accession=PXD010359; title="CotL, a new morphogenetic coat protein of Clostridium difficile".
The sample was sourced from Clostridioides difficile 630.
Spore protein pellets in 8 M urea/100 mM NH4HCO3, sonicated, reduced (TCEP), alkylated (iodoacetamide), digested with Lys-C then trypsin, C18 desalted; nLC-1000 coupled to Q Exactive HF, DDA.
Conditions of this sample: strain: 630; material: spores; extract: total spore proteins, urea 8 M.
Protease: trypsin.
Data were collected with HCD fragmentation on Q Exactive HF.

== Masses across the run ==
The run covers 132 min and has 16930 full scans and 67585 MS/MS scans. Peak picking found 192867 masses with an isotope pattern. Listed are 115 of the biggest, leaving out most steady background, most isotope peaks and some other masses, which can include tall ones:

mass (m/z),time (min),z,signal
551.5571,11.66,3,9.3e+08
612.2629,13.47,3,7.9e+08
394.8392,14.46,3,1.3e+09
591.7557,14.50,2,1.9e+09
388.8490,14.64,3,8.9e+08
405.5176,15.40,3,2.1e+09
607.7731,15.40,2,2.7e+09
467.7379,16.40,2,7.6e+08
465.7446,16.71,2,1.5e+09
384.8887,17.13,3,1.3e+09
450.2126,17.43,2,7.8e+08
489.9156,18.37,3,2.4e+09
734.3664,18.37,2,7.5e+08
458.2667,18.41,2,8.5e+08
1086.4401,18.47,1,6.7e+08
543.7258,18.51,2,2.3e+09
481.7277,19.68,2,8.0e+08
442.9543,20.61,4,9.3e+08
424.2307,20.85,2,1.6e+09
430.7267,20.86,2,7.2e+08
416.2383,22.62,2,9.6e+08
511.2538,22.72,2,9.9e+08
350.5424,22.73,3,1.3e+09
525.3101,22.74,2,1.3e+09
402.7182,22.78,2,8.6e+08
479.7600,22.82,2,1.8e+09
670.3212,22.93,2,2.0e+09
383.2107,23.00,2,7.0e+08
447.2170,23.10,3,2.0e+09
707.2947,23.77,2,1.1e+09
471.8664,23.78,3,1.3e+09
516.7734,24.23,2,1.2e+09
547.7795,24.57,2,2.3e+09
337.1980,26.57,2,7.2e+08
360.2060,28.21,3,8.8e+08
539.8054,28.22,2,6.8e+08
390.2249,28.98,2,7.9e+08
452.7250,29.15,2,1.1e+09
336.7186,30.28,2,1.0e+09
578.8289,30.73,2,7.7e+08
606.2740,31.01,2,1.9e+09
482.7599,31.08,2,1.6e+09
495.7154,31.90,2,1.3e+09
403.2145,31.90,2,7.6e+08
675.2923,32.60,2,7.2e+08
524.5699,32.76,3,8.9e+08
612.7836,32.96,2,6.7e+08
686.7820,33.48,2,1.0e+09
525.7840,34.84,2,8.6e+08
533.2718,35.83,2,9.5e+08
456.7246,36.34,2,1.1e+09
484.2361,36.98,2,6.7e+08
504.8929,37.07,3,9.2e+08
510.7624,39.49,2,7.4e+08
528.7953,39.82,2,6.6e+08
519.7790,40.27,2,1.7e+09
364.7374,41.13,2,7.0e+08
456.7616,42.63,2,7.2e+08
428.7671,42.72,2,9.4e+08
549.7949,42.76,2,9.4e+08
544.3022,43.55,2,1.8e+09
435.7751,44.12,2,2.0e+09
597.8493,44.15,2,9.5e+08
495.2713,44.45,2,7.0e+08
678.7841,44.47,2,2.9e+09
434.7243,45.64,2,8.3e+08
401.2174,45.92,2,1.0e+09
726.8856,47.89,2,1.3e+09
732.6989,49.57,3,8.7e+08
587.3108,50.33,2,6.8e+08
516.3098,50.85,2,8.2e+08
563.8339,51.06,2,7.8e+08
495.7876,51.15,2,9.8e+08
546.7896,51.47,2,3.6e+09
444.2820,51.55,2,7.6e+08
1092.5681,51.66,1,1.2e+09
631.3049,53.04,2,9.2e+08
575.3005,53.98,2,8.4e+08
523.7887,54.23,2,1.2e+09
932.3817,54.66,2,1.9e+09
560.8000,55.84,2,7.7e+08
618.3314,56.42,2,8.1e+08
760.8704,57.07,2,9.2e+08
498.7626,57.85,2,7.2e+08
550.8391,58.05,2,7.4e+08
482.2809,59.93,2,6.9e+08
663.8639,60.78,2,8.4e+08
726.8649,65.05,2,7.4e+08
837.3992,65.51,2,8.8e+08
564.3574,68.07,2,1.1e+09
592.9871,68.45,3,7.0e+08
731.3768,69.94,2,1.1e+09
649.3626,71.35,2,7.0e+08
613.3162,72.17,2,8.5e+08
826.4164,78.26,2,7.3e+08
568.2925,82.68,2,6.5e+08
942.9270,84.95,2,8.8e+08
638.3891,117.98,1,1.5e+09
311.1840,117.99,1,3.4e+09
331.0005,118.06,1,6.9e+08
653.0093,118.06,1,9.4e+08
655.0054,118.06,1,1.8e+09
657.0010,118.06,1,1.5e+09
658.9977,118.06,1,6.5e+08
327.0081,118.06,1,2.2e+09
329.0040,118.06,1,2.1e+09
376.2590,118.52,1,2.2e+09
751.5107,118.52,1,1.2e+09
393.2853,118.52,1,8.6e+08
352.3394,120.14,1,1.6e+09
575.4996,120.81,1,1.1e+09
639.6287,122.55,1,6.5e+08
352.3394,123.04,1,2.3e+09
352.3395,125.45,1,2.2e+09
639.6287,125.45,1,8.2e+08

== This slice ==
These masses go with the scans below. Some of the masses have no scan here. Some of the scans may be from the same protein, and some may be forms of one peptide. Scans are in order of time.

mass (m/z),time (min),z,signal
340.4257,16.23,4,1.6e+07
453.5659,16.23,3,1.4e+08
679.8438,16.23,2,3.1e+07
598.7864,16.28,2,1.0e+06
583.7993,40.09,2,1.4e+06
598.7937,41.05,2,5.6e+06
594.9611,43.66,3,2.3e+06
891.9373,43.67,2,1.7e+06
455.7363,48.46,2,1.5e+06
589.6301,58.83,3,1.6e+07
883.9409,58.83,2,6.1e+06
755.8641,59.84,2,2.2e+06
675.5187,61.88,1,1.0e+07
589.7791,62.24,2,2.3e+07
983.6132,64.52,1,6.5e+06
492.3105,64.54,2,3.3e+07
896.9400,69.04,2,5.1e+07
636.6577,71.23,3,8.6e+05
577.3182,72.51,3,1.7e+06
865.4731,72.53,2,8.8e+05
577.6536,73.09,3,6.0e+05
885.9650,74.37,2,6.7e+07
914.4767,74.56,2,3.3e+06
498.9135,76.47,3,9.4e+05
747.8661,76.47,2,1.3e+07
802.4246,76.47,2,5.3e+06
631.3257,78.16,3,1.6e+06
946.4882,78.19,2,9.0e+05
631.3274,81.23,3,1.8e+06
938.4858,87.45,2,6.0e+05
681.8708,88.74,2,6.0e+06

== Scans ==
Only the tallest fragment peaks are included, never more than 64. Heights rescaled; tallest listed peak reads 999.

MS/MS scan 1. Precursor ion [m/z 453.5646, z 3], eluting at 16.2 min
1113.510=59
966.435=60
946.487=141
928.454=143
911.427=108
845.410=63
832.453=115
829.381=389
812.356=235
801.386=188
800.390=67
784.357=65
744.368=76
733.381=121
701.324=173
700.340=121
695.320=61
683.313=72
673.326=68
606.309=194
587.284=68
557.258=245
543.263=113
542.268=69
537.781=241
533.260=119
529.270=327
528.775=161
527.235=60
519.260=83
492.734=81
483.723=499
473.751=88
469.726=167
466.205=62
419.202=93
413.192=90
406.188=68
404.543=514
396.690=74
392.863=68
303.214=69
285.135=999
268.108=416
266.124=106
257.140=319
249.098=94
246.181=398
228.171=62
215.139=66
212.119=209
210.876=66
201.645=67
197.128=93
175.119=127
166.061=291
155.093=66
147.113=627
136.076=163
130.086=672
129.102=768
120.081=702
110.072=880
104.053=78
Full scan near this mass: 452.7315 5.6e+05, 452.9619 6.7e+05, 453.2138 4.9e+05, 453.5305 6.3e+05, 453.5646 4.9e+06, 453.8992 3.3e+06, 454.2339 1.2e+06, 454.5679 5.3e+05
Labelled peaks:
- y1, 147.113
- y2, 246.181
- y6, 733.381
- y7, 832.453
- y8, 946.487
- y8++, 473.751
- y9++, 537.781
- y10++, 606.309
- y10+++, 404.543
- b2, 285.135
- b3, 413.192
- b4, 527.235
- b8++, 492.734
- b9, 1113.510
- b9++, 557.258
- y1-H2O, 129.102
- y1-NH3, 130.086
- y2-H2O, 228.171
- y9-H2O++, 528.775
- y9-NH3++, 529.270
- b6-H2O, 695.320
- a2, 257.140
- internal HQ, 266.124
- imm H, 110.072
- imm F, 120.081
Rank 1: FHQNVSRDEVK (secure)

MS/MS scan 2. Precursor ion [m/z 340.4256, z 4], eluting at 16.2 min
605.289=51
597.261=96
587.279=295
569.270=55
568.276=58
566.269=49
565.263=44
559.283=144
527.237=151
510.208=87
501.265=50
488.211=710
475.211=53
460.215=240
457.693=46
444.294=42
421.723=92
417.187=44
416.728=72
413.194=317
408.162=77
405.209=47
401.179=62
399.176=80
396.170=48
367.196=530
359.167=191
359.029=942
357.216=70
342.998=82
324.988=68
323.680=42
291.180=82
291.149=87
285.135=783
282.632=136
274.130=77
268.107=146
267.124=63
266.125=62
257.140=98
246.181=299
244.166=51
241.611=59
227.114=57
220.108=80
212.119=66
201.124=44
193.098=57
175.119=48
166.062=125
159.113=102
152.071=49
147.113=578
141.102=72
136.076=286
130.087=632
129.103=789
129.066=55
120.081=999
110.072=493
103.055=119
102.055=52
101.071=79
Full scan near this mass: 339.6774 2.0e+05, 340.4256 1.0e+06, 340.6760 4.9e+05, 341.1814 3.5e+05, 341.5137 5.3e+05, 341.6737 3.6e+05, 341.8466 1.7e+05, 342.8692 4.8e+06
Same neutral mass as scan 1, at another charge and at about the same time. Recurring here: scan 1's b2, b3, b4, y1 and y2.
Labelled peaks:
- y1, 147.113
- y2, 246.181
- y5++, 323.680
- y6++, 367.196
- y7++, 416.728
- b2, 285.135
- b3, 413.194
- b4, 527.237
- y1-H2O, 129.103
- y1-NH3, 130.087
- y3-H2O, 357.216
- b2-H2O, 267.124
- b3-NH3, 396.170
- b4-NH3, 510.208
- a2, 257.140
- internal HQ, 266.125
- internal SRD, 359.167
- internal RDE, 401.179
- internal SRDE, 488.211
- imm Q, 101.071
- imm E, 102.055
- imm H, 110.072
- imm F, 120.081
Rank 1: FHQNVSRDEVK (secure)

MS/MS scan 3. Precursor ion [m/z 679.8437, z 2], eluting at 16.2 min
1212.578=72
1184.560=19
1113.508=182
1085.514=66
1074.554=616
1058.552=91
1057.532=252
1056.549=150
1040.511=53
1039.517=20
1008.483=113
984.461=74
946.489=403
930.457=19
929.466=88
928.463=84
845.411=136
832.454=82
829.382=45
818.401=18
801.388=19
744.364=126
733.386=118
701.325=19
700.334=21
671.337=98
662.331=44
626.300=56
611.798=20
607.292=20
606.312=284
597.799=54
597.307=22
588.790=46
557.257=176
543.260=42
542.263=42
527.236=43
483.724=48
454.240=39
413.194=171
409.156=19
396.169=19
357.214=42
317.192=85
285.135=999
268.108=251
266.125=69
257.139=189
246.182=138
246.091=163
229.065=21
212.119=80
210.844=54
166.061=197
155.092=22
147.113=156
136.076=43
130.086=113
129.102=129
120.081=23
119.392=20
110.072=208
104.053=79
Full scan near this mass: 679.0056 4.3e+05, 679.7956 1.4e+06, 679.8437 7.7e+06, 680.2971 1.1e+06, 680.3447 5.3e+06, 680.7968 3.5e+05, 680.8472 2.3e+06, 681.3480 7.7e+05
The same neutral mass as scan 2, at another charge and at about the same time. Recurring here: that scan's b2, b3, b4, y1 and y2.
Labelled peaks:
- y1, 147.113
- y2, 246.182
- y6, 733.386
- y7, 832.454
- y8, 946.489
- y9, 1074.554
- y10++, 606.312
- b2, 285.135
- b3, 413.194
- b4, 527.236
- b5, 626.300
- b8, 984.461
- b9, 1113.508
- b9++, 557.257
- b10, 1212.578
- y1-H2O, 129.102
- y1-NH3, 130.086
- y3-H2O, 357.214
- y8-NH3, 929.466
- y9-H2O, 1056.549
- y9-NH3, 1057.532
- y10-H2O++, 597.307
- y10-NH3++, 597.799
- b3-NH3, 396.169
- a2, 257.139
- a9, 1085.514
- precursor-NH3++, 671.337
- internal HQ, 266.125
- imm H, 110.072
- imm F, 120.081
Rank 1: FHQNVSRDEVK (secure)

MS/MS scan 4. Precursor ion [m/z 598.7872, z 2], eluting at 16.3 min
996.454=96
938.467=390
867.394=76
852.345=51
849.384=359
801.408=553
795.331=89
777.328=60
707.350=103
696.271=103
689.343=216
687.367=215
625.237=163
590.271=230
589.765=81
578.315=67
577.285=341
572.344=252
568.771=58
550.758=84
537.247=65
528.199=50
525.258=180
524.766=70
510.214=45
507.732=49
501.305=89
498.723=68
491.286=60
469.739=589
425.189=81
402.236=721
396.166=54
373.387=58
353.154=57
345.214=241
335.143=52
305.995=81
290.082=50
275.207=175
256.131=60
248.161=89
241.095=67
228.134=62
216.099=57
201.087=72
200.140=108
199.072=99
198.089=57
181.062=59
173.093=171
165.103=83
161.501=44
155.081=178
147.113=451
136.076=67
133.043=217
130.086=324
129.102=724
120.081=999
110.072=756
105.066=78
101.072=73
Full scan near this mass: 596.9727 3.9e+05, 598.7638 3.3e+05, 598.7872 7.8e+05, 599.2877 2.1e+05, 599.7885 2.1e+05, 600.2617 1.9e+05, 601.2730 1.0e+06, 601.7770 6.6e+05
Labelled peaks:
- y1, 147.113
- y2, 248.161
- y3, 345.214
- y4, 402.236
- y5, 501.305
- y6, 572.344
- y7, 687.367
- y8, 801.408
- y9, 938.467
- y9++, 469.739
- b3, 396.166
- b4, 510.214
- b5, 625.237
- b6, 696.271
- b7, 795.331
- b8, 852.345
- y1-H2O, 129.102
- y1-NH3, 130.086
- y10-H2O++, 524.766
- y10-NH3++, 525.258
- b2-H2O, 241.095
- b7-H2O, 777.328
- precursor-NH3++, 590.271
- internal GP, 155.081
- internal AVG, 228.134
- internal GPT, 256.131
- imm Q, 101.072
- imm H, 110.072
Rank 1: [Carbamyl]-SQHNDAVGPTK (probable)

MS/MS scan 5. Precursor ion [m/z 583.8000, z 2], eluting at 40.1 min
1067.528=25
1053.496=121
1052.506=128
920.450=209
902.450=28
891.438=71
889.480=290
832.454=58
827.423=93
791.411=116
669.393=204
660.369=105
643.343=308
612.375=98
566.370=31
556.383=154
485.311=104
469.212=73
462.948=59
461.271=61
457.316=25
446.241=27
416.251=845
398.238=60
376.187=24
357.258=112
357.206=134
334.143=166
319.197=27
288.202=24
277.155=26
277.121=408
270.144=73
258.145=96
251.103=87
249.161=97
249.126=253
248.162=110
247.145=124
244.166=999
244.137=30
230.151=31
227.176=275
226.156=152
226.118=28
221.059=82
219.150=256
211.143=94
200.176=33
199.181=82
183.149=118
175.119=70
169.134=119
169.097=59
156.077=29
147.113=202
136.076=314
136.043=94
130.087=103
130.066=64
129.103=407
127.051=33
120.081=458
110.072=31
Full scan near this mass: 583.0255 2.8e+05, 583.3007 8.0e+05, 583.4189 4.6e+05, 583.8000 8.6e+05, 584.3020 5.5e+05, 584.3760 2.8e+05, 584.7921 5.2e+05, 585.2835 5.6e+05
Labelled peaks:
- y1, 147.113
- y4, 461.271
- y6, 660.369
- y7, 791.411
- y8, 920.450
- y9, 1067.528
- b2, 247.145
- b3, 376.187
- y1-H2O, 129.103
- y1-NH3, 130.087
- y6-NH3, 643.343
- a2, 219.150
- imm F, 120.081
Rank 1: VFEMAQSQVK (secure)

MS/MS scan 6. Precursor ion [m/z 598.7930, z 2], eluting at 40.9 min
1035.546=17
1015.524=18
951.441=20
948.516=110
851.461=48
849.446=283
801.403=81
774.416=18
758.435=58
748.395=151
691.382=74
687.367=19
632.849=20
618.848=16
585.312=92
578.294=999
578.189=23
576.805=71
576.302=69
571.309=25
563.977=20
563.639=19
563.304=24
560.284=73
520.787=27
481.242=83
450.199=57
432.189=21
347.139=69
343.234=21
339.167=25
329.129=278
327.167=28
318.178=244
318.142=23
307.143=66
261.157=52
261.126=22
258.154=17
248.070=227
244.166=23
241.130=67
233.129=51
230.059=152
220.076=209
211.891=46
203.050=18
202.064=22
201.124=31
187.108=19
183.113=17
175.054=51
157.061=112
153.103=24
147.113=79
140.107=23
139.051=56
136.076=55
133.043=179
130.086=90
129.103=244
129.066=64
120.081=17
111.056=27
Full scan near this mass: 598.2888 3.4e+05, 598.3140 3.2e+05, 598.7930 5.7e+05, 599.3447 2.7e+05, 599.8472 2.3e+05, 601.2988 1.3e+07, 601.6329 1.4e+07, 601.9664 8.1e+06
Labelled peaks:
- y1, 147.113
- y3, 261.157
- y4, 318.178
- y5, 481.242
- y6, 578.294
- y7, 691.382
- y8, 748.395
- y9, 849.446
- y10, 948.516
- y11, 1035.546
- b2, 248.070
- b3, 347.139
- y1-H2O, 129.103
- y1-NH3, 130.086
- y2-NH3, 187.108
- b2-H2O, 230.059
- b3-H2O, 329.129
- a1, 133.043
- a2, 220.076
- internal VT-H2O, 183.113
- internal VT, 201.124
- internal PY-CO, 233.129
- internal PY, 261.126
- internal PYGGG, 432.189
- imm Y, 136.076
Rank 1: C[Carbamidomethyl]SVTGIPYGGGK picked at isotope +1 (secure)

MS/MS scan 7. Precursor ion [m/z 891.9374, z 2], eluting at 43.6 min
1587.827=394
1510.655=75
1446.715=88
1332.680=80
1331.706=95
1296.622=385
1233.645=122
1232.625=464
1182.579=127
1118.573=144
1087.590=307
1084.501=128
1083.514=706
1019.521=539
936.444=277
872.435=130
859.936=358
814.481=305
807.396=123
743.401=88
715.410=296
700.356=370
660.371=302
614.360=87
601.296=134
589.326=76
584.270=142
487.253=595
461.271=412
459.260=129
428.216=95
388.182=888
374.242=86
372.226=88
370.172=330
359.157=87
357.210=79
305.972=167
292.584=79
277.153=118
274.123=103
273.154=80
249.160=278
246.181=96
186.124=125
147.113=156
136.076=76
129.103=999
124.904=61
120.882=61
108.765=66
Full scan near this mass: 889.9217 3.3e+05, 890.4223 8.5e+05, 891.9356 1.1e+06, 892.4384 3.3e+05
Relative to scan 5, this peptide measures about 616.27 Da heavier. Recurring here: that scan's y1, y4 and y6.
Labelled peaks:
- y1, 147.113
- y2, 246.181
- y3, 374.242
- y4, 461.271
- y5, 589.326
- y6, 660.371
- y7, 807.396
- y8, 936.444
- y9, 1083.514
- y10, 1182.579
- y11, 1296.622
- b3, 273.154
- b4, 388.182
- b5, 487.253
- b6, 601.296
- b7, 700.356
- y1-H2O, 129.103
- y3-NH3, 357.210
- y7-CH4SO, 743.401
- y9-CH4SO, 1019.521
- y11-CH4SO, 1232.625
- y13-CH4SO, 1446.715
- b4-H2O, 370.172
- b6-NH3, 584.270
- precursor-CH4SO++, 859.936
- internal GK, 186.124
- internal DVNV, 428.216
Rank 1: SGKDVNVFEM[Oxidation]AQSQVK (secure)

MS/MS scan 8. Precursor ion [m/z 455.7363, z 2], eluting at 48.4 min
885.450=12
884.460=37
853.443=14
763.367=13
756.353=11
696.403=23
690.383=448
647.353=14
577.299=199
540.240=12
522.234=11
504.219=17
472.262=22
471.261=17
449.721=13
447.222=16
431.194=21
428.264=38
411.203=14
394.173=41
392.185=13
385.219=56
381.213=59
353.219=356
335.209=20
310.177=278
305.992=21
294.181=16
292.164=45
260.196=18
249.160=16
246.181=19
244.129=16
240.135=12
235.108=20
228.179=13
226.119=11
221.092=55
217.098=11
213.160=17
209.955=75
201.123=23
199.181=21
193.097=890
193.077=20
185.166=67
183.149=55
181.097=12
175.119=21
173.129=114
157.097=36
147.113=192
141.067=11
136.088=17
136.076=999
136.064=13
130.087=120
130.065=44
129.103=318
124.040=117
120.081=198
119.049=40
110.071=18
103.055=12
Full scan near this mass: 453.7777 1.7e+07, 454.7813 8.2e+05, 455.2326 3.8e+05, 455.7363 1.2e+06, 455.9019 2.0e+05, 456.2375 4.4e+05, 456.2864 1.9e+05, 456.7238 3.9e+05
Labelled peaks:
- y1, 147.113
- y2, 310.177
- y5, 577.299
- y6, 690.383
- y7, 853.443
- b2, 221.092
- b4, 431.194
- y1-H2O, 129.103
- y1-NH3, 130.087
- y2-H2O, 292.164
- a2, 193.097
- precursor-NH3++, 447.222
- internal ID[Dehydrated]GI, 381.213
- imm Y, 136.076
Rank 1: GYID[Dehydrated]GIYK (probable)

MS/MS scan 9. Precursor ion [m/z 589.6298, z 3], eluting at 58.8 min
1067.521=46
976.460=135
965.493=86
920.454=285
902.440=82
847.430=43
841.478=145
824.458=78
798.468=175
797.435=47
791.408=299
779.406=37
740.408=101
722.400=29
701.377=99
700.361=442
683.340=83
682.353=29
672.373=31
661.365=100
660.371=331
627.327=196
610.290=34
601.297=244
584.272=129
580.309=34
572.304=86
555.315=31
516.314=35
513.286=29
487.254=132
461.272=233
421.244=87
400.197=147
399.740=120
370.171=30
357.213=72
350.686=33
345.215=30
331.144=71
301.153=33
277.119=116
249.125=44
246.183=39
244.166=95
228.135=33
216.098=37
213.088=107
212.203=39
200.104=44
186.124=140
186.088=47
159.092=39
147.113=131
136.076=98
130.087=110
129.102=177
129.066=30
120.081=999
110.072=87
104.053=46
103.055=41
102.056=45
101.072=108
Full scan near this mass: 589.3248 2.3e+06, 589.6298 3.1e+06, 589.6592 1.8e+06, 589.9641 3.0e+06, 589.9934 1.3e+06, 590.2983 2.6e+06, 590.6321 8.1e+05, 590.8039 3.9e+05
Relative to scan 7, the neutral mass is about 15.99 Da lighter. Shared peaks include that scan's b5, b6, b7, y1, y2, y4 and y6. Moved by the same mass: that scan's y7 to 791.408, y8 to 920.454, y9 to 1067.521.
Labelled peaks:
- y1, 147.113
- y2, 246.183
- y4, 461.272
- y6, 660.371
- y7, 791.408
- y8, 920.454
- y9, 1067.521
- b5, 487.254
- b6, 601.297
- b6++, 301.153
- b7, 700.361
- b7++, 350.686
- b8, 847.430
- b9, 976.460
- y1-H2O, 129.102
- y1-NH3, 130.087
- y3-NH3, 357.213
- y5-NH3, 572.304
- y8-H2O, 902.440
- b4-H2O, 370.171
- b6-NH3, 584.272
- b7-H2O, 682.353
- b7-NH3, 683.340
- a7, 672.373
- internal GK, 186.124
- internal AQ, 200.104
- internal QS, 216.098
- internal QV, 228.135
- internal FE-CO, 249.125
- internal FE, 277.119
- internal MAQ, 331.144
- imm Q, 101.072
- imm E, 102.056
- imm M, 104.053
- imm F, 120.081
Rank 1: SGKDVNVFEMAQSQVK (secure)

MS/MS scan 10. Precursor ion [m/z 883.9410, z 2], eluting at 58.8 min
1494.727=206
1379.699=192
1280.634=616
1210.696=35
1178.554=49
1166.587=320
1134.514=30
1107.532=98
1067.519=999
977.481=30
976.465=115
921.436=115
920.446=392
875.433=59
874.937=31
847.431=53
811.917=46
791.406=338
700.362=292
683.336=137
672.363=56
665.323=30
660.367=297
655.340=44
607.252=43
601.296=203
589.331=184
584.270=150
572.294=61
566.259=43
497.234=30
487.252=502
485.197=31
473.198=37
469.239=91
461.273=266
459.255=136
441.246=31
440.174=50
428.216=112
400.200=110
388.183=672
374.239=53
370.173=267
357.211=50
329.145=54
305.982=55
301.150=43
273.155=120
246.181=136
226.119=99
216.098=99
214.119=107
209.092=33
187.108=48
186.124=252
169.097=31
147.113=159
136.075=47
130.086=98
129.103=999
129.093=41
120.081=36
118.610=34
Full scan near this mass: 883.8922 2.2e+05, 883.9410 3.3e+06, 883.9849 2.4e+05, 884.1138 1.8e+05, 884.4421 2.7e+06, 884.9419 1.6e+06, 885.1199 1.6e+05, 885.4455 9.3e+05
Same neutral mass as scan 9, in a different charge state and at about the same time. Shared peaks include scan 9's b9, y1, y2, y4, y6, y7, y8 and y9.
Labelled peaks:
- y1, 147.113
- y2, 246.181
- y3, 374.239
- y4, 461.273
- y5, 589.331
- y6, 660.367
- y7, 791.406
- y8, 920.446
- y9, 1067.519
- y10, 1166.587
- y11, 1280.634
- y12, 1379.699
- y13, 1494.727
- y14++, 811.917
- b3, 273.155
- b4, 388.183
- b5, 487.252
- b6, 601.296
- b7, 700.362
- b8, 847.431
- b9, 976.465
- b11, 1178.554
- y1-H2O, 129.103
- y1-NH3, 130.086
- y3-NH3, 357.211
- b4-H2O, 370.173
- b5-H2O, 469.239
- b6-NH3, 584.270
- b7-NH3, 683.336
- a5, 459.255
- a7, 672.363
- precursor-H2O++, 874.937
- precursor-NH3++, 875.433
- internal GK, 186.124
- internal VN, 214.119
- internal QS, 216.098
- internal GKD, 301.150
- internal DVN, 329.145
- internal DVNV, 428.216
- imm F, 120.081
Rank 1: SGKDVNVFEMAQSQVK (secure)

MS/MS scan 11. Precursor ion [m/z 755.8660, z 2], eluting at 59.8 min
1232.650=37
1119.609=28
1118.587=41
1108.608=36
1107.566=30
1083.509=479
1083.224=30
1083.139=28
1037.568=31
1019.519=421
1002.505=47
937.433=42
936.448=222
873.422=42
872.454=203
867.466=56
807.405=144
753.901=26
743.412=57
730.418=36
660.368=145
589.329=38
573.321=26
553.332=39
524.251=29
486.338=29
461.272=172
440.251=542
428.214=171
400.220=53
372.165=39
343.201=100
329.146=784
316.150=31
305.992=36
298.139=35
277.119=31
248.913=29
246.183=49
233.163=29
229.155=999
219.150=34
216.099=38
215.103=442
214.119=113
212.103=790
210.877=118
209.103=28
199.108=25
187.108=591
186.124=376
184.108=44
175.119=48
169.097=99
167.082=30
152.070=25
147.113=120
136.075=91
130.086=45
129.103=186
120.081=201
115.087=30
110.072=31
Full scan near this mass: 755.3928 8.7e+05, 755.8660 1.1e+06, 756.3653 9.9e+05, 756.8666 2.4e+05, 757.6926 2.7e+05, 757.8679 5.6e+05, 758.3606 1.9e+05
Against scan 7, the neutral mass is about 272.14 Da lighter. Shared peaks include scan 7's y1, y2, y4, y5, y6, y7, y8 and y9. Moved by the same mass: that scan's b5 to 215.103 (b2 here), b6 to 329.146 (b3 here), b7 to 428.214 (b4 here).
Labelled peaks:
- y1, 147.113
- y2, 246.183
- y4, 461.272
- y5, 589.329
- y6, 660.368
- y7, 807.405
- y8, 936.448
- y9, 1083.509
- b2, 215.103
- b3, 329.146
- b4, 428.214
- y1-H2O, 129.103
- y1-NH3, 130.086
- y2-NH3, 229.155
- y9-CH4SO, 1019.519
- y10-CH4SO, 1118.587
- a2, 187.108
- a4, 400.220
- internal VN-CO, 186.124
- internal VN, 214.119
- internal QS, 216.099
- internal FE, 277.119
- imm F, 120.081
Rank 1: DVNVFEM[Oxidation]AQSQVK (secure)

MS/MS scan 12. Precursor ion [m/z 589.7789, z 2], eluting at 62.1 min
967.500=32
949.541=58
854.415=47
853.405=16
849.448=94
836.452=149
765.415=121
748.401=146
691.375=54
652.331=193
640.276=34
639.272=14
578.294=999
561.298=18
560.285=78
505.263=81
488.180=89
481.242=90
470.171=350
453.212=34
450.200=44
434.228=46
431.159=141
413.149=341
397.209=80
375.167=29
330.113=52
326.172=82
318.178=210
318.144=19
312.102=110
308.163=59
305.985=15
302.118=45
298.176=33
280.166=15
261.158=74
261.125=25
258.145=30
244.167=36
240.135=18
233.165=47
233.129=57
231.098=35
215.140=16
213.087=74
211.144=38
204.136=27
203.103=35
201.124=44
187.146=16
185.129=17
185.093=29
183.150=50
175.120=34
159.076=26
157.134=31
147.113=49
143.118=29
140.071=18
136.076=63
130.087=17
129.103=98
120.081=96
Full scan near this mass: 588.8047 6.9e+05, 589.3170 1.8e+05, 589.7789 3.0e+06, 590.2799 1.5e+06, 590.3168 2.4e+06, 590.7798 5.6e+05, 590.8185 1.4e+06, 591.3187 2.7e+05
Labelled peaks:
- y1, 147.113
- y2, 204.136
- y3, 261.158
- y4, 318.178
- y5, 481.242
- y6, 578.294
- y7, 691.375
- y8, 748.401
- y9, 849.448
- b3, 330.113
- b4, 431.159
- b5, 488.180
- y1-H2O, 129.103
- y1-NH3, 130.087
- b3-H2O, 312.102
- b4-H2O, 413.149
- b5-H2O, 470.171
- a3, 302.118
- internal TG, 159.076
- internal IP-CO, 183.150
- internal VT, 201.124
- internal IP, 211.144
- internal PY-CO, 233.129
- internal VTG-H2O, 240.135
- internal VTG, 258.145
- internal PY, 261.125
- internal PYG, 318.144
- internal PYGG, 375.167
- imm Y, 136.076
Rank 1: C[Pyro-carbamidomethyl]SVTGIPYGGGK (favoured)

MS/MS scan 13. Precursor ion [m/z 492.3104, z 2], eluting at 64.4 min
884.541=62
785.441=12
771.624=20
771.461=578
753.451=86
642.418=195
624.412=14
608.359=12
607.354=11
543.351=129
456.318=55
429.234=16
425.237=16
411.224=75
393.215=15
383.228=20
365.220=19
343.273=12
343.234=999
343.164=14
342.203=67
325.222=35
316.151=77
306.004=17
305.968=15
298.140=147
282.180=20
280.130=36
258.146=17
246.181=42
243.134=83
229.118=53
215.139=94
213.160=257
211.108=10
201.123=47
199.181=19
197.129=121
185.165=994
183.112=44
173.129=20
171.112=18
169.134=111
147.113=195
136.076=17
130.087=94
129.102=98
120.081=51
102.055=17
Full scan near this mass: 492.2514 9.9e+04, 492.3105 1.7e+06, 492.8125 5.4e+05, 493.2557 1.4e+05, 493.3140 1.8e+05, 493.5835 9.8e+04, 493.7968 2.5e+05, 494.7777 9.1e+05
Labelled peaks:
- y1, 147.113
- y2, 246.181
- y3, 343.234
- y4, 456.318
- y5, 543.351
- y6, 642.418
- y7, 771.461
- y8, 884.541
- b2, 213.160
- b3, 342.203
- y1-H2O, 129.102
- y1-NH3, 130.087
- y3-H2O, 325.222
- y6-H2O, 624.412
- y7-H2O, 753.451
- a2, 185.165
- internal PV-CO, 169.134
- internal SI-CO, 173.129
- internal SI-H2O, 183.112
- internal PV, 197.129
- internal SI, 201.123
- internal EV-H2O, 211.108
- internal IE-CO, 215.139
- internal EV, 229.118
- internal IE, 243.134
- internal EVS-H2O, 298.140
- internal EVS, 316.151
- internal IEVS, 429.234
- imm E, 102.055
Rank 1: VIEVSIPVK (secure)

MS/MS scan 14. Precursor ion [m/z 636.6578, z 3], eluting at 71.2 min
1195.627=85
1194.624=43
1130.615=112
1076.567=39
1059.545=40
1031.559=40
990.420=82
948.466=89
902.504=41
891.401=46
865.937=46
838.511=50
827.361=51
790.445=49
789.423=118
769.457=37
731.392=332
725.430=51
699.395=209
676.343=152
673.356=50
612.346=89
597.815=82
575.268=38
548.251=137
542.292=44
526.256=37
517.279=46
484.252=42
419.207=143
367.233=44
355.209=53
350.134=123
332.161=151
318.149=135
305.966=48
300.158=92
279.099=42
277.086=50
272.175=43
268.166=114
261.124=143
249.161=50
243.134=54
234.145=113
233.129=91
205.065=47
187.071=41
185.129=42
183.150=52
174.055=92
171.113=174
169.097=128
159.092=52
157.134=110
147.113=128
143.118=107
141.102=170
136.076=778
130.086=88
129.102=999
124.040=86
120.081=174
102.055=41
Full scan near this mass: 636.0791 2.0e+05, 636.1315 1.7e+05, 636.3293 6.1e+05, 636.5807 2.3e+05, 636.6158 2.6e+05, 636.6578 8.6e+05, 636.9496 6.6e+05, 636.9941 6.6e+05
Labelled peaks:
- y3, 419.207
- y4, 548.251
- y5, 676.343
- y6, 789.423
- y7, 902.504
- y8, 1031.559
- y9, 1194.624
- y9++, 597.815
- y12++, 731.392
- b2, 171.113
- b3, 318.149
- y3-CH4SO, 355.209
- y4-CH4SO, 484.252
- y5-CH4SO, 612.346
- y6-CH4SO, 725.430
- y7-CH4SO, 838.511
- y9-CH4SO, 1130.615
- y12-CH4SO++, 699.395
- a2, 143.118
- internal PAV, 268.166
- internal PAVYEL, 673.356
- imm E, 102.055
- imm Y, 136.076
Rank 1: LGM[Oxidation]EPAVYELLKEPM[Oxidation]R (secure)

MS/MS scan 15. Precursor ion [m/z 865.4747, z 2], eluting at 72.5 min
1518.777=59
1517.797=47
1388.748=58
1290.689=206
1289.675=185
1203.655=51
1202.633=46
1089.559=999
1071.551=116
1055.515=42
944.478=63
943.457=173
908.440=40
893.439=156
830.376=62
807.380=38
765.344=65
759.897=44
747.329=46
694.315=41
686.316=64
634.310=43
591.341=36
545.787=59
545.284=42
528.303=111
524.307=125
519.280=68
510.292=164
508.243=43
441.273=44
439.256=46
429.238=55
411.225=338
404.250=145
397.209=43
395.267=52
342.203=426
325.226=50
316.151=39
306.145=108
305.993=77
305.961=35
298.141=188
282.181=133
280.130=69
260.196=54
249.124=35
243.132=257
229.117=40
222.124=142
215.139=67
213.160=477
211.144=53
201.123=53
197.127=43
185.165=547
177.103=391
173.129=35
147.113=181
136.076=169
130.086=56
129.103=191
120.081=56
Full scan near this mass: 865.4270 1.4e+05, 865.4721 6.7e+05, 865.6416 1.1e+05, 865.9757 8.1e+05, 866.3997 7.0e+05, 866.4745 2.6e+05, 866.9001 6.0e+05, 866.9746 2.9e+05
Compared with scan 13, this peptide measures about 746.33 Da heavier. Shared peaks include that scan's b2, b3 and y1. Moved by the same mass: scan 13's y3 to 1089.559 (y10 here), y4 to 1202.633 (y11 here), y5 to 1289.675 (y12 here), y6 to 1388.748 (y13 here), y7 to 1517.797 (y14 here).
Labelled peaks:
- y1, 147.113
- y2, 260.196
- y4, 404.250
- y5, 519.280
- y6, 634.310
- y7, 765.344
- y8, 893.439
- y10, 1089.559
- y10++, 545.284
- y11, 1202.633
- y12, 1289.675
- y13, 1388.748
- y14, 1517.797
- b2, 213.160
- b3, 342.203
- b4, 441.273
- b5, 528.303
- y1-H2O, 129.103
- y1-NH3, 130.086
- y7-H2O, 747.329
- y10-H2O, 1071.551
- b5-H2O, 510.292
- a2, 185.165
- internal SI-CO, 173.129
- internal PV, 197.127
- internal SI, 201.123
- internal IP, 211.144
- internal IE-CO, 215.139
- internal EV, 229.117
- internal IE, 243.132
- internal EVS-H2O, 298.141
- internal EVS, 316.151
- internal PVK, 325.226
- internal PVKMDD, 686.316
- y12 iso1, 1290.689
Rank 1: VIEVSIPVKMDDGSIK (secure)

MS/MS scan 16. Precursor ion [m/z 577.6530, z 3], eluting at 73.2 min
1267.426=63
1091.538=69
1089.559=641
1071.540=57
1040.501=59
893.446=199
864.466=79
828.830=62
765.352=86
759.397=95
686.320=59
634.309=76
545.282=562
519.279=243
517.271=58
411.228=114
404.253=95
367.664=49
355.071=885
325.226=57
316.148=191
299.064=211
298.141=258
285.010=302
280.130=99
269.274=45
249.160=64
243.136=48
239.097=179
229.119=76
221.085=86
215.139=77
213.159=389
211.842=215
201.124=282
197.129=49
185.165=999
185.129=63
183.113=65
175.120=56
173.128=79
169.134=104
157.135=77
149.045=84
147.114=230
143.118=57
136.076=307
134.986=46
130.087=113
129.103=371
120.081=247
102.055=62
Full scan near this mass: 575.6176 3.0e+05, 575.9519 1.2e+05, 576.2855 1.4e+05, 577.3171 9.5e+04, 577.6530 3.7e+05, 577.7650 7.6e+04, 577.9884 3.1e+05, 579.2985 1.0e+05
Labelled peaks:
- y1, 147.114
- y4, 404.253
- y5, 519.279
- y6, 634.309
- y7, 765.352
- y8, 893.446
- y10, 1089.559
- y10++, 545.282
- y14++, 759.397
- b2, 213.159
- y1-H2O, 129.103
- y1-NH3, 130.087
- y10-H2O, 1071.540
- a2, 185.165
- internal PV-CO, 169.134
- internal SI-CO, 173.128
- internal SI-H2O, 183.113
- internal PV, 197.129
- internal SI, 201.124
- internal IE-CO, 215.139
- internal EV, 229.119
- internal IE, 243.136
- internal PVK, 325.226
- internal PVKMDD, 686.320
- imm E, 102.055
Rank 1: VIEVSIPVKMDDGSIK picked at isotope +1 (secure)

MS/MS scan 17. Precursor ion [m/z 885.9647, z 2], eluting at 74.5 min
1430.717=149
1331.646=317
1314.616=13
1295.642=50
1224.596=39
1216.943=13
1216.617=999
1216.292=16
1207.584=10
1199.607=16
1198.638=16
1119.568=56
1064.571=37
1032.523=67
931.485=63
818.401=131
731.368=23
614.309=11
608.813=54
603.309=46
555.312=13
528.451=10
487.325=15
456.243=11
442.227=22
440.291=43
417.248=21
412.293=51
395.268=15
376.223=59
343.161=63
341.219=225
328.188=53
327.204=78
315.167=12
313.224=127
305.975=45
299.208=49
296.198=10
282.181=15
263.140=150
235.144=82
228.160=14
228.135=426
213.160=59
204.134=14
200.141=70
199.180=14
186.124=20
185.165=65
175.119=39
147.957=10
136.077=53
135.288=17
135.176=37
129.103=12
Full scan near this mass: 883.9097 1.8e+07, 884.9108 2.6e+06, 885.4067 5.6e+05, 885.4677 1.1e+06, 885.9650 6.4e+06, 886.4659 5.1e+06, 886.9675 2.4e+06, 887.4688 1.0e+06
Labelled peaks:
- y1, 175.119
- y3, 417.248
- y5, 603.309
- y6, 731.368
- y7, 818.401
- y8, 931.485
- y10, 1119.568
- y11, 1216.617
- y11++, 608.813
- y12, 1331.646
- y13, 1430.717
- b3, 228.135
- b4, 341.219
- b5, 440.291
- b6, 555.312
- y12-NH3, 1314.616
- a3, 200.141
- a4, 313.224
- a5, 412.293
- internal IV-CO, 185.165
- internal IV, 213.160
- internal IVD, 328.188
Rank 1: GGIIVDPSTLSQGELER (secure)

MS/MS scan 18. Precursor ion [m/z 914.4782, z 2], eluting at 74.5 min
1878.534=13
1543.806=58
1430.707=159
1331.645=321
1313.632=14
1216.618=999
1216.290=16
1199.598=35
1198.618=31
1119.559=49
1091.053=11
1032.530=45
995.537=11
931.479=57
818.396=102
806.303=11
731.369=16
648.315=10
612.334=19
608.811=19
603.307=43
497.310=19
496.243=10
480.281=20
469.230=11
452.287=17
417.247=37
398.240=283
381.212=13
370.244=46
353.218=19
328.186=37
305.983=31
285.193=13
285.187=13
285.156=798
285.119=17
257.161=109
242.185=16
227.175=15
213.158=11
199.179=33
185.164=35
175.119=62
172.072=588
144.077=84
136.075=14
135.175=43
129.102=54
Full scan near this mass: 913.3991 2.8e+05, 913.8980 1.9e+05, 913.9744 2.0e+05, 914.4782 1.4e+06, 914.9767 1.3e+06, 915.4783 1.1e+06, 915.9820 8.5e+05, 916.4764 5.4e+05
Relative to scan 17, the neutral mass is about 57.03 Da heavier. Recurring here: that scan's y6, y7, y8, y10, y11, y11++, y12 and y13. Shifted by that mass: scan 17's b3 to 285.156, b4 to 398.240, b5 to 497.310, b6 to 612.334.
Labelled peaks:
- y1, 175.119
- y3, 417.247
- y5, 603.307
- y6, 731.369
- y7, 818.396
- y8, 931.479
- y9, 1032.530
- y10, 1119.559
- y11, 1216.618
- y11++, 608.811
- y12, 1331.645
- y13, 1430.707
- y14, 1543.806
- b2, 172.072
- b3, 285.156
- b4, 398.240
- b5, 497.310
- b6, 612.334
- y11-H2O, 1198.618
- y11-NH3, 1199.598
- y12-H2O, 1313.632
- a2, 144.077
- a3, 257.161
- a4, 370.244
- internal IV-CO, 185.164
- internal II-CO, 199.179
- internal IV, 213.158
- internal II, 227.175
- internal IVD, 328.186
Rank 1: [Carbamidomethyl]-GGIIVDPSTLSQGELER (favoured)

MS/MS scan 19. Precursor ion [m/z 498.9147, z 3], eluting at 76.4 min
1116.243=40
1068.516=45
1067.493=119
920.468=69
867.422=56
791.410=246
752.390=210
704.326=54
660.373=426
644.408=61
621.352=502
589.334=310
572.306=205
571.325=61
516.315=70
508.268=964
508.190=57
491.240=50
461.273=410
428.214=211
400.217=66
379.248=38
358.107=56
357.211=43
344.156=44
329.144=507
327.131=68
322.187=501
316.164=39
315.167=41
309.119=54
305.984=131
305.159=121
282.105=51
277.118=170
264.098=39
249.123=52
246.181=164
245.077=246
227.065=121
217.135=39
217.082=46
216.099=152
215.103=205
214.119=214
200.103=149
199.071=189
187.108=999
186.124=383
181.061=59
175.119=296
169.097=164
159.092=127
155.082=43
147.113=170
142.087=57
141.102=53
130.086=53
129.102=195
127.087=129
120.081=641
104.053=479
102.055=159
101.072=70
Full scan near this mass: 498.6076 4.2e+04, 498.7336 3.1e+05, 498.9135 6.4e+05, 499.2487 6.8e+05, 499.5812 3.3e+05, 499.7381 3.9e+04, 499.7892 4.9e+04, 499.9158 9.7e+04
Against scan 11, the neutral mass is about 16.00 Da lighter. Recurring here: that scan's b2, b3, b4, y1, y2, y4, y5 and y6. Shifted by that mass: that scan's y7 to 791.410.
Labelled peaks:
- y1, 147.113
- y2, 246.181
- y4, 461.273
- y5, 589.334
- y6, 660.373
- y7, 791.410
- b2, 215.103
- b3, 329.144
- b4, 428.214
- b6, 704.326
- y1-H2O, 129.102
- y1-NH3, 130.086
- y3-NH3, 357.211
- y5-H2O, 571.325
- y5-NH3, 572.306
- a2, 187.108
- a4, 400.217
- internal VN-CO, 186.124
- internal AQ, 200.103
- internal VN, 214.119
- internal QS, 216.099
- internal FE-CO, 249.123
- internal FE, 277.118
- internal SQV, 315.167
- internal QSQ, 344.156
- imm Q, 101.072
- imm E, 102.055
- imm M, 104.053
- imm F, 120.081
Rank 1: DVNVFEMAQSQVK (secure)

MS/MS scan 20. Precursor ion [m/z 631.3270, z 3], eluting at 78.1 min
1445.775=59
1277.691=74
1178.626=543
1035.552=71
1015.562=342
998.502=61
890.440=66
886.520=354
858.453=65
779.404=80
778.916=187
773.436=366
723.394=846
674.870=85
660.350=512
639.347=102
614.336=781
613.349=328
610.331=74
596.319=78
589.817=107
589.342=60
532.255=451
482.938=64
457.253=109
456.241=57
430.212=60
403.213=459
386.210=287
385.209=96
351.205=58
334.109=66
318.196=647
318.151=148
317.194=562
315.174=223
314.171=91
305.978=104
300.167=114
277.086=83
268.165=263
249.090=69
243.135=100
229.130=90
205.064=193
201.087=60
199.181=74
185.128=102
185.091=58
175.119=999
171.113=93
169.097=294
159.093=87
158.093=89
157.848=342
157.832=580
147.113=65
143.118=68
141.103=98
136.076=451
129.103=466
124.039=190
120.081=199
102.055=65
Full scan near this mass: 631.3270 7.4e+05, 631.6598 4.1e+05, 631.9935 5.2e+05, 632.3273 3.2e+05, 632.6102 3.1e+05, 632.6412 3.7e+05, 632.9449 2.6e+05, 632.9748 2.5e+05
Relative to scan 14, the neutral mass is about 15.99 Da lighter. Recurring here: scan 14's b2 and b3. Shifted by that mass: scan 14's y3 to 403.213, y4 to 532.255, y5 to 660.350, y6 to 773.436, y7 to 886.520.
Labelled peaks:
- y1, 175.119
- y3, 403.213
- y4, 532.255
- y5, 660.350
- y6, 773.436
- y7, 886.520
- y8, 1015.562
- y9, 1178.626
- y9++, 589.817
- y10, 1277.691
- y10++, 639.347
- y11++, 674.870
- y12, 1445.775
- y12++, 723.394
- b2, 171.113
- b3, 318.151
- y1-NH3, 158.093
- y13-H2O++, 778.916
- y13-NH3++, 779.404
- a2, 143.118
- internal PA-CO, 141.103
- internal PA, 169.097
- internal GM[Oxidation], 205.064
- internal EL, 243.135
- internal M[Oxidation]E-CO, 249.090
- internal PAV, 268.165
- internal M[Oxidation]E, 277.086
- internal GM[Oxidation]E, 334.109
- imm E, 102.055
- imm Y, 136.076
Rank 1: LGM[Oxidation]EPAVYELLKEPMR (secure)

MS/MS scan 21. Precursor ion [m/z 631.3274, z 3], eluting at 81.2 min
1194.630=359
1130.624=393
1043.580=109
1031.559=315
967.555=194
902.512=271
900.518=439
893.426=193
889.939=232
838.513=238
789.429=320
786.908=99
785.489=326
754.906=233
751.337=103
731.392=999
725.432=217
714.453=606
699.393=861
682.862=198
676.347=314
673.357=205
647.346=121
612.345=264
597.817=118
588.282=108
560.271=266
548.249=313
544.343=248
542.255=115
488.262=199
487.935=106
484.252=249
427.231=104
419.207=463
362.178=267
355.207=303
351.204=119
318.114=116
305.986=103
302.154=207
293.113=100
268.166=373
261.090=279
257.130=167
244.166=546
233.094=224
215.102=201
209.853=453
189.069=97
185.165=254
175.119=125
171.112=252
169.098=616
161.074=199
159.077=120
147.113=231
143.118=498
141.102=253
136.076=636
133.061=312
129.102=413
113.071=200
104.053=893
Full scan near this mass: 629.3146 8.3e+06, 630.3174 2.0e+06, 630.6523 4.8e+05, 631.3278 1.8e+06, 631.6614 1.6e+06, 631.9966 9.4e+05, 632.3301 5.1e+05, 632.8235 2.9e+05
Against scan 14, this peptide measures about 15.99 Da lighter. Shared peaks include that scan's y4, y5, y6, y7, y8, y9, y9++ and y12++. Shifted by that mass: scan 14's b3 to 302.154.
Labelled peaks:
- y1, 175.119
- y3, 419.207
- y4, 548.249
- y5, 676.347
- y6, 789.429
- y7, 902.512
- y8, 1031.559
- y9, 1194.630
- y9++, 597.817
- y10++, 647.346
- y11++, 682.862
- y12++, 731.392
- y15++, 889.939
- b2, 171.112
- b3, 302.154
- y3-CH4SO, 355.207
- y4-CH4SO, 484.252
- y5-CH4SO, 612.345
- y6-CH4SO, 725.432
- y7-CH4SO, 838.513
- y8-CH4SO, 967.555
- y9-CH4SO, 1130.624
- y12-CH4SO++, 699.393
- y13-H2O++, 786.908
- a2, 143.118
- internal PAV, 268.166
- internal GME, 318.114
- internal PAVYE, 560.271
- internal PAVYEL, 673.357
- imm M, 104.053
- imm Y, 136.076
Rank 1: LGMEPAVYELLKEPM[Oxidation]R (secure)
Probable second peptide in the scan: IVNM[Oxidation]NYAAVDAGINALVK [z=3] - y1 147.113, y5 544.343, b5 588.282, y7 714.453, y8 785.489, y9 900.518

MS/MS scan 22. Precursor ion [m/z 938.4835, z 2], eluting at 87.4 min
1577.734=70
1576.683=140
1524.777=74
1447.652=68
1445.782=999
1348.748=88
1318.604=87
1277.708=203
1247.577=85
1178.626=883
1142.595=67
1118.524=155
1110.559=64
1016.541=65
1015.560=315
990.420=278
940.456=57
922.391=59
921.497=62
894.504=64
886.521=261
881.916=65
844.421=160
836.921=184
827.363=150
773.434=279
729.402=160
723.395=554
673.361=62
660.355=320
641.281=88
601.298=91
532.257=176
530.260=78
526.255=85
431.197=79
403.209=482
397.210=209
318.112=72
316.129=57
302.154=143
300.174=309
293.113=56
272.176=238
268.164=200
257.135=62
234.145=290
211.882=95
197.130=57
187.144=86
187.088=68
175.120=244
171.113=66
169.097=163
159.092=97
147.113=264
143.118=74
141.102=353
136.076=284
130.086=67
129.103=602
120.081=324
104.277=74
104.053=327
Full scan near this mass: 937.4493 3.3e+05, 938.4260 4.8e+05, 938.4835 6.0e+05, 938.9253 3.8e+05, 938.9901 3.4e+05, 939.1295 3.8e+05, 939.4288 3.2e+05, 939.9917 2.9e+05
Relative to scan 20, the neutral mass is about 16.01 Da lighter. The peaks in common include that scan's y5, y6, y7, y8, y9, y10, y12 and y12++. Moved by the same mass: that scan's b3 to 302.154.
Labelled peaks:
- y1, 175.120
- y3, 403.209
- y4, 532.257
- y5, 660.355
- y6, 773.434
- y7, 886.521
- y8, 1015.560
- y9, 1178.626
- y10, 1277.708
- y11, 1348.748
- y12, 1445.782
- y12++, 723.395
- b2, 171.113
- b3, 302.154
- b4, 431.197
- a2, 143.118
- internal PA-CO, 141.102
- internal PA, 169.097
- internal PAV, 268.164
- internal YE, 293.113
- internal GME, 318.112
- internal PAVYEL, 673.361
- imm M, 104.053
- imm Y, 136.076
Rank 1: LGMEPAVYELLKEPMR (probable)
Probable second peptide in the scan: LWEEAEKYWDEYSK [z=2] - y1 147.113, y2 234.145, y3 397.210, y4 526.255, y5 641.281, y6 827.363, y7 990.420, y8 1118.524, y10 1318.604, y12 1576.683

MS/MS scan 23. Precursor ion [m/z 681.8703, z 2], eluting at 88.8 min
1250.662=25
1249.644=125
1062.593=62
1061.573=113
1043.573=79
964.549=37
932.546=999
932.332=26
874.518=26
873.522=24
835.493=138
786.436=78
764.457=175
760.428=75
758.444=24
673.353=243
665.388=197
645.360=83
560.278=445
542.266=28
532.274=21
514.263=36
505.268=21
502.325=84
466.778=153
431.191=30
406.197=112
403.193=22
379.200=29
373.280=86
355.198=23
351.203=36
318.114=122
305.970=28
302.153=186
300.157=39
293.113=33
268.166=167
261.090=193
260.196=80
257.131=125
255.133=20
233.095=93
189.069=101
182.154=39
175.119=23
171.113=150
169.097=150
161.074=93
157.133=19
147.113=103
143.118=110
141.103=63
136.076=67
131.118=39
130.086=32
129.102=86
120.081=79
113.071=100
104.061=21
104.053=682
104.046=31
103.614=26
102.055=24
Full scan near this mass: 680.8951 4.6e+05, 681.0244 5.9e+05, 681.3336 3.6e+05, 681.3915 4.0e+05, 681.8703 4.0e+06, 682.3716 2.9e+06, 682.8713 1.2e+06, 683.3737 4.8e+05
Against scan 22, the neutral mass is about 513.23 Da lighter. Shared peaks include scan 22's b2, b3 and b4. Shifted by that mass, divided by the ion's charge: that scan's y8 to 502.325 (y4 here), y9 to 665.388 (y5 here), y12 to 932.546 (y8 here), y12++ to 466.778 (y8++ here).
Labelled peaks:
- y1, 147.113
- y2, 260.196
- y3, 373.280
- y4, 502.325
- y5, 665.388
- y6, 764.457
- y7, 835.493
- y8, 932.546
- y8++, 466.778
- y9, 1061.573
- y11, 1249.644
- b2, 171.113
- b3, 302.153
- b4, 431.191
- y1-H2O, 129.102
- y1-NH3, 130.086
- y9-H2O, 1043.573
- a2, 143.118
- precursor-NH3++, 673.353
- internal PA-CO, 141.103
- internal GM-CO, 161.074
- internal PA, 169.097
- internal GM, 189.069
- internal ME-CO, 233.095
- internal ME, 261.090
- internal PAV, 268.166
- internal YE, 293.113
- internal GME, 318.114
- internal YEL, 406.197
- internal VYEL, 505.268
- imm E, 102.055
- imm M, 104.053
- imm Y, 136.076
Rank 1: LGMEPAVYELLK (secure)

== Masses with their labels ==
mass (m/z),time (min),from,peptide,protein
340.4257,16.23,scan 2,FHQNVSRDEVK,gluD
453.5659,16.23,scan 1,FHQNVSRDEVK,gluD
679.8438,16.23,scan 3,FHQNVSRDEVK,gluD
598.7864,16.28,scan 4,[Carbamyl]-SQHNDAVGPTK,gluD
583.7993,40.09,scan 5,VFEMAQSQVK,gluD
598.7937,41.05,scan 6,C[Carbamidomethyl]SVTGIPYGGGK picked at isotope +1,gluD
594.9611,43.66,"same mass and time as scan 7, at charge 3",SGKDVNVFEM[Oxidation]AQSQVK,gluD
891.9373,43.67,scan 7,SGKDVNVFEM[Oxidation]AQSQVK,gluD
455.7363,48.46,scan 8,GYID[Dehydrated]GIYK,gluD
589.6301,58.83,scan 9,SGKDVNVFEMAQSQVK,gluD
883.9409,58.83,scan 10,SGKDVNVFEMAQSQVK,gluD
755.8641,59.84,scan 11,DVNVFEM[Oxidation]AQSQVK,gluD
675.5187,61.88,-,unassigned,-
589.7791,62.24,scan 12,C[Pyro-carbamidomethyl]SVTGIPYGGGK (uncertain),"gluD, if the peptide is right"
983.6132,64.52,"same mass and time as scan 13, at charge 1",VIEVSIPVK,gluD
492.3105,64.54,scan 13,VIEVSIPVK,gluD
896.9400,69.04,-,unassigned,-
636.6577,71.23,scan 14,LGM[Oxidation]EPAVYELLKEPM[Oxidation]R,gluD
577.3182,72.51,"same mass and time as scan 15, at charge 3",VIEVSIPVKMDDGSIK,gluD
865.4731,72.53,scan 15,VIEVSIPVKMDDGSIK,gluD
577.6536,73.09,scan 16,VIEVSIPVKMDDGSIK picked at isotope +1,gluD
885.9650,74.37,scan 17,GGIIVDPSTLSQGELER,gluD
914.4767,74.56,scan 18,[Carbamidomethyl]-GGIIVDPSTLSQGELER (uncertain),"gluD, if the peptide is right"
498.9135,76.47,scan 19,DVNVFEMAQSQVK,gluD
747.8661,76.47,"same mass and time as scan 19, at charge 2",DVNVFEMAQSQVK,gluD
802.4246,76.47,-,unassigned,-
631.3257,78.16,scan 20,LGM[Oxidation]EPAVYELLKEPMR,gluD
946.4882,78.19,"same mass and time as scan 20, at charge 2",LGM[Oxidation]EPAVYELLKEPMR,gluD
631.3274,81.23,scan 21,LGMEPAVYELLKEPM[Oxidation]R,gluD
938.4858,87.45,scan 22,LGMEPAVYELLKEPMR,gluD
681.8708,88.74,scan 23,LGMEPAVYELLK,gluD

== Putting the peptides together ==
- Scans 1, 2, 3, 4, 5, 6, 7, 8, 9, 10, 11, 13, 14, 15, 16, 17, 19, 20, 21, 22 and 23: 12 peptides of NAD-specific glutamate dehydrogenase (gluD, P27346). These scans cover residues 2-17, 23-54, 61-71, 76-86, 96-124 and 128-135 of its 421 residues. Scans 12 and 18 may belong here too.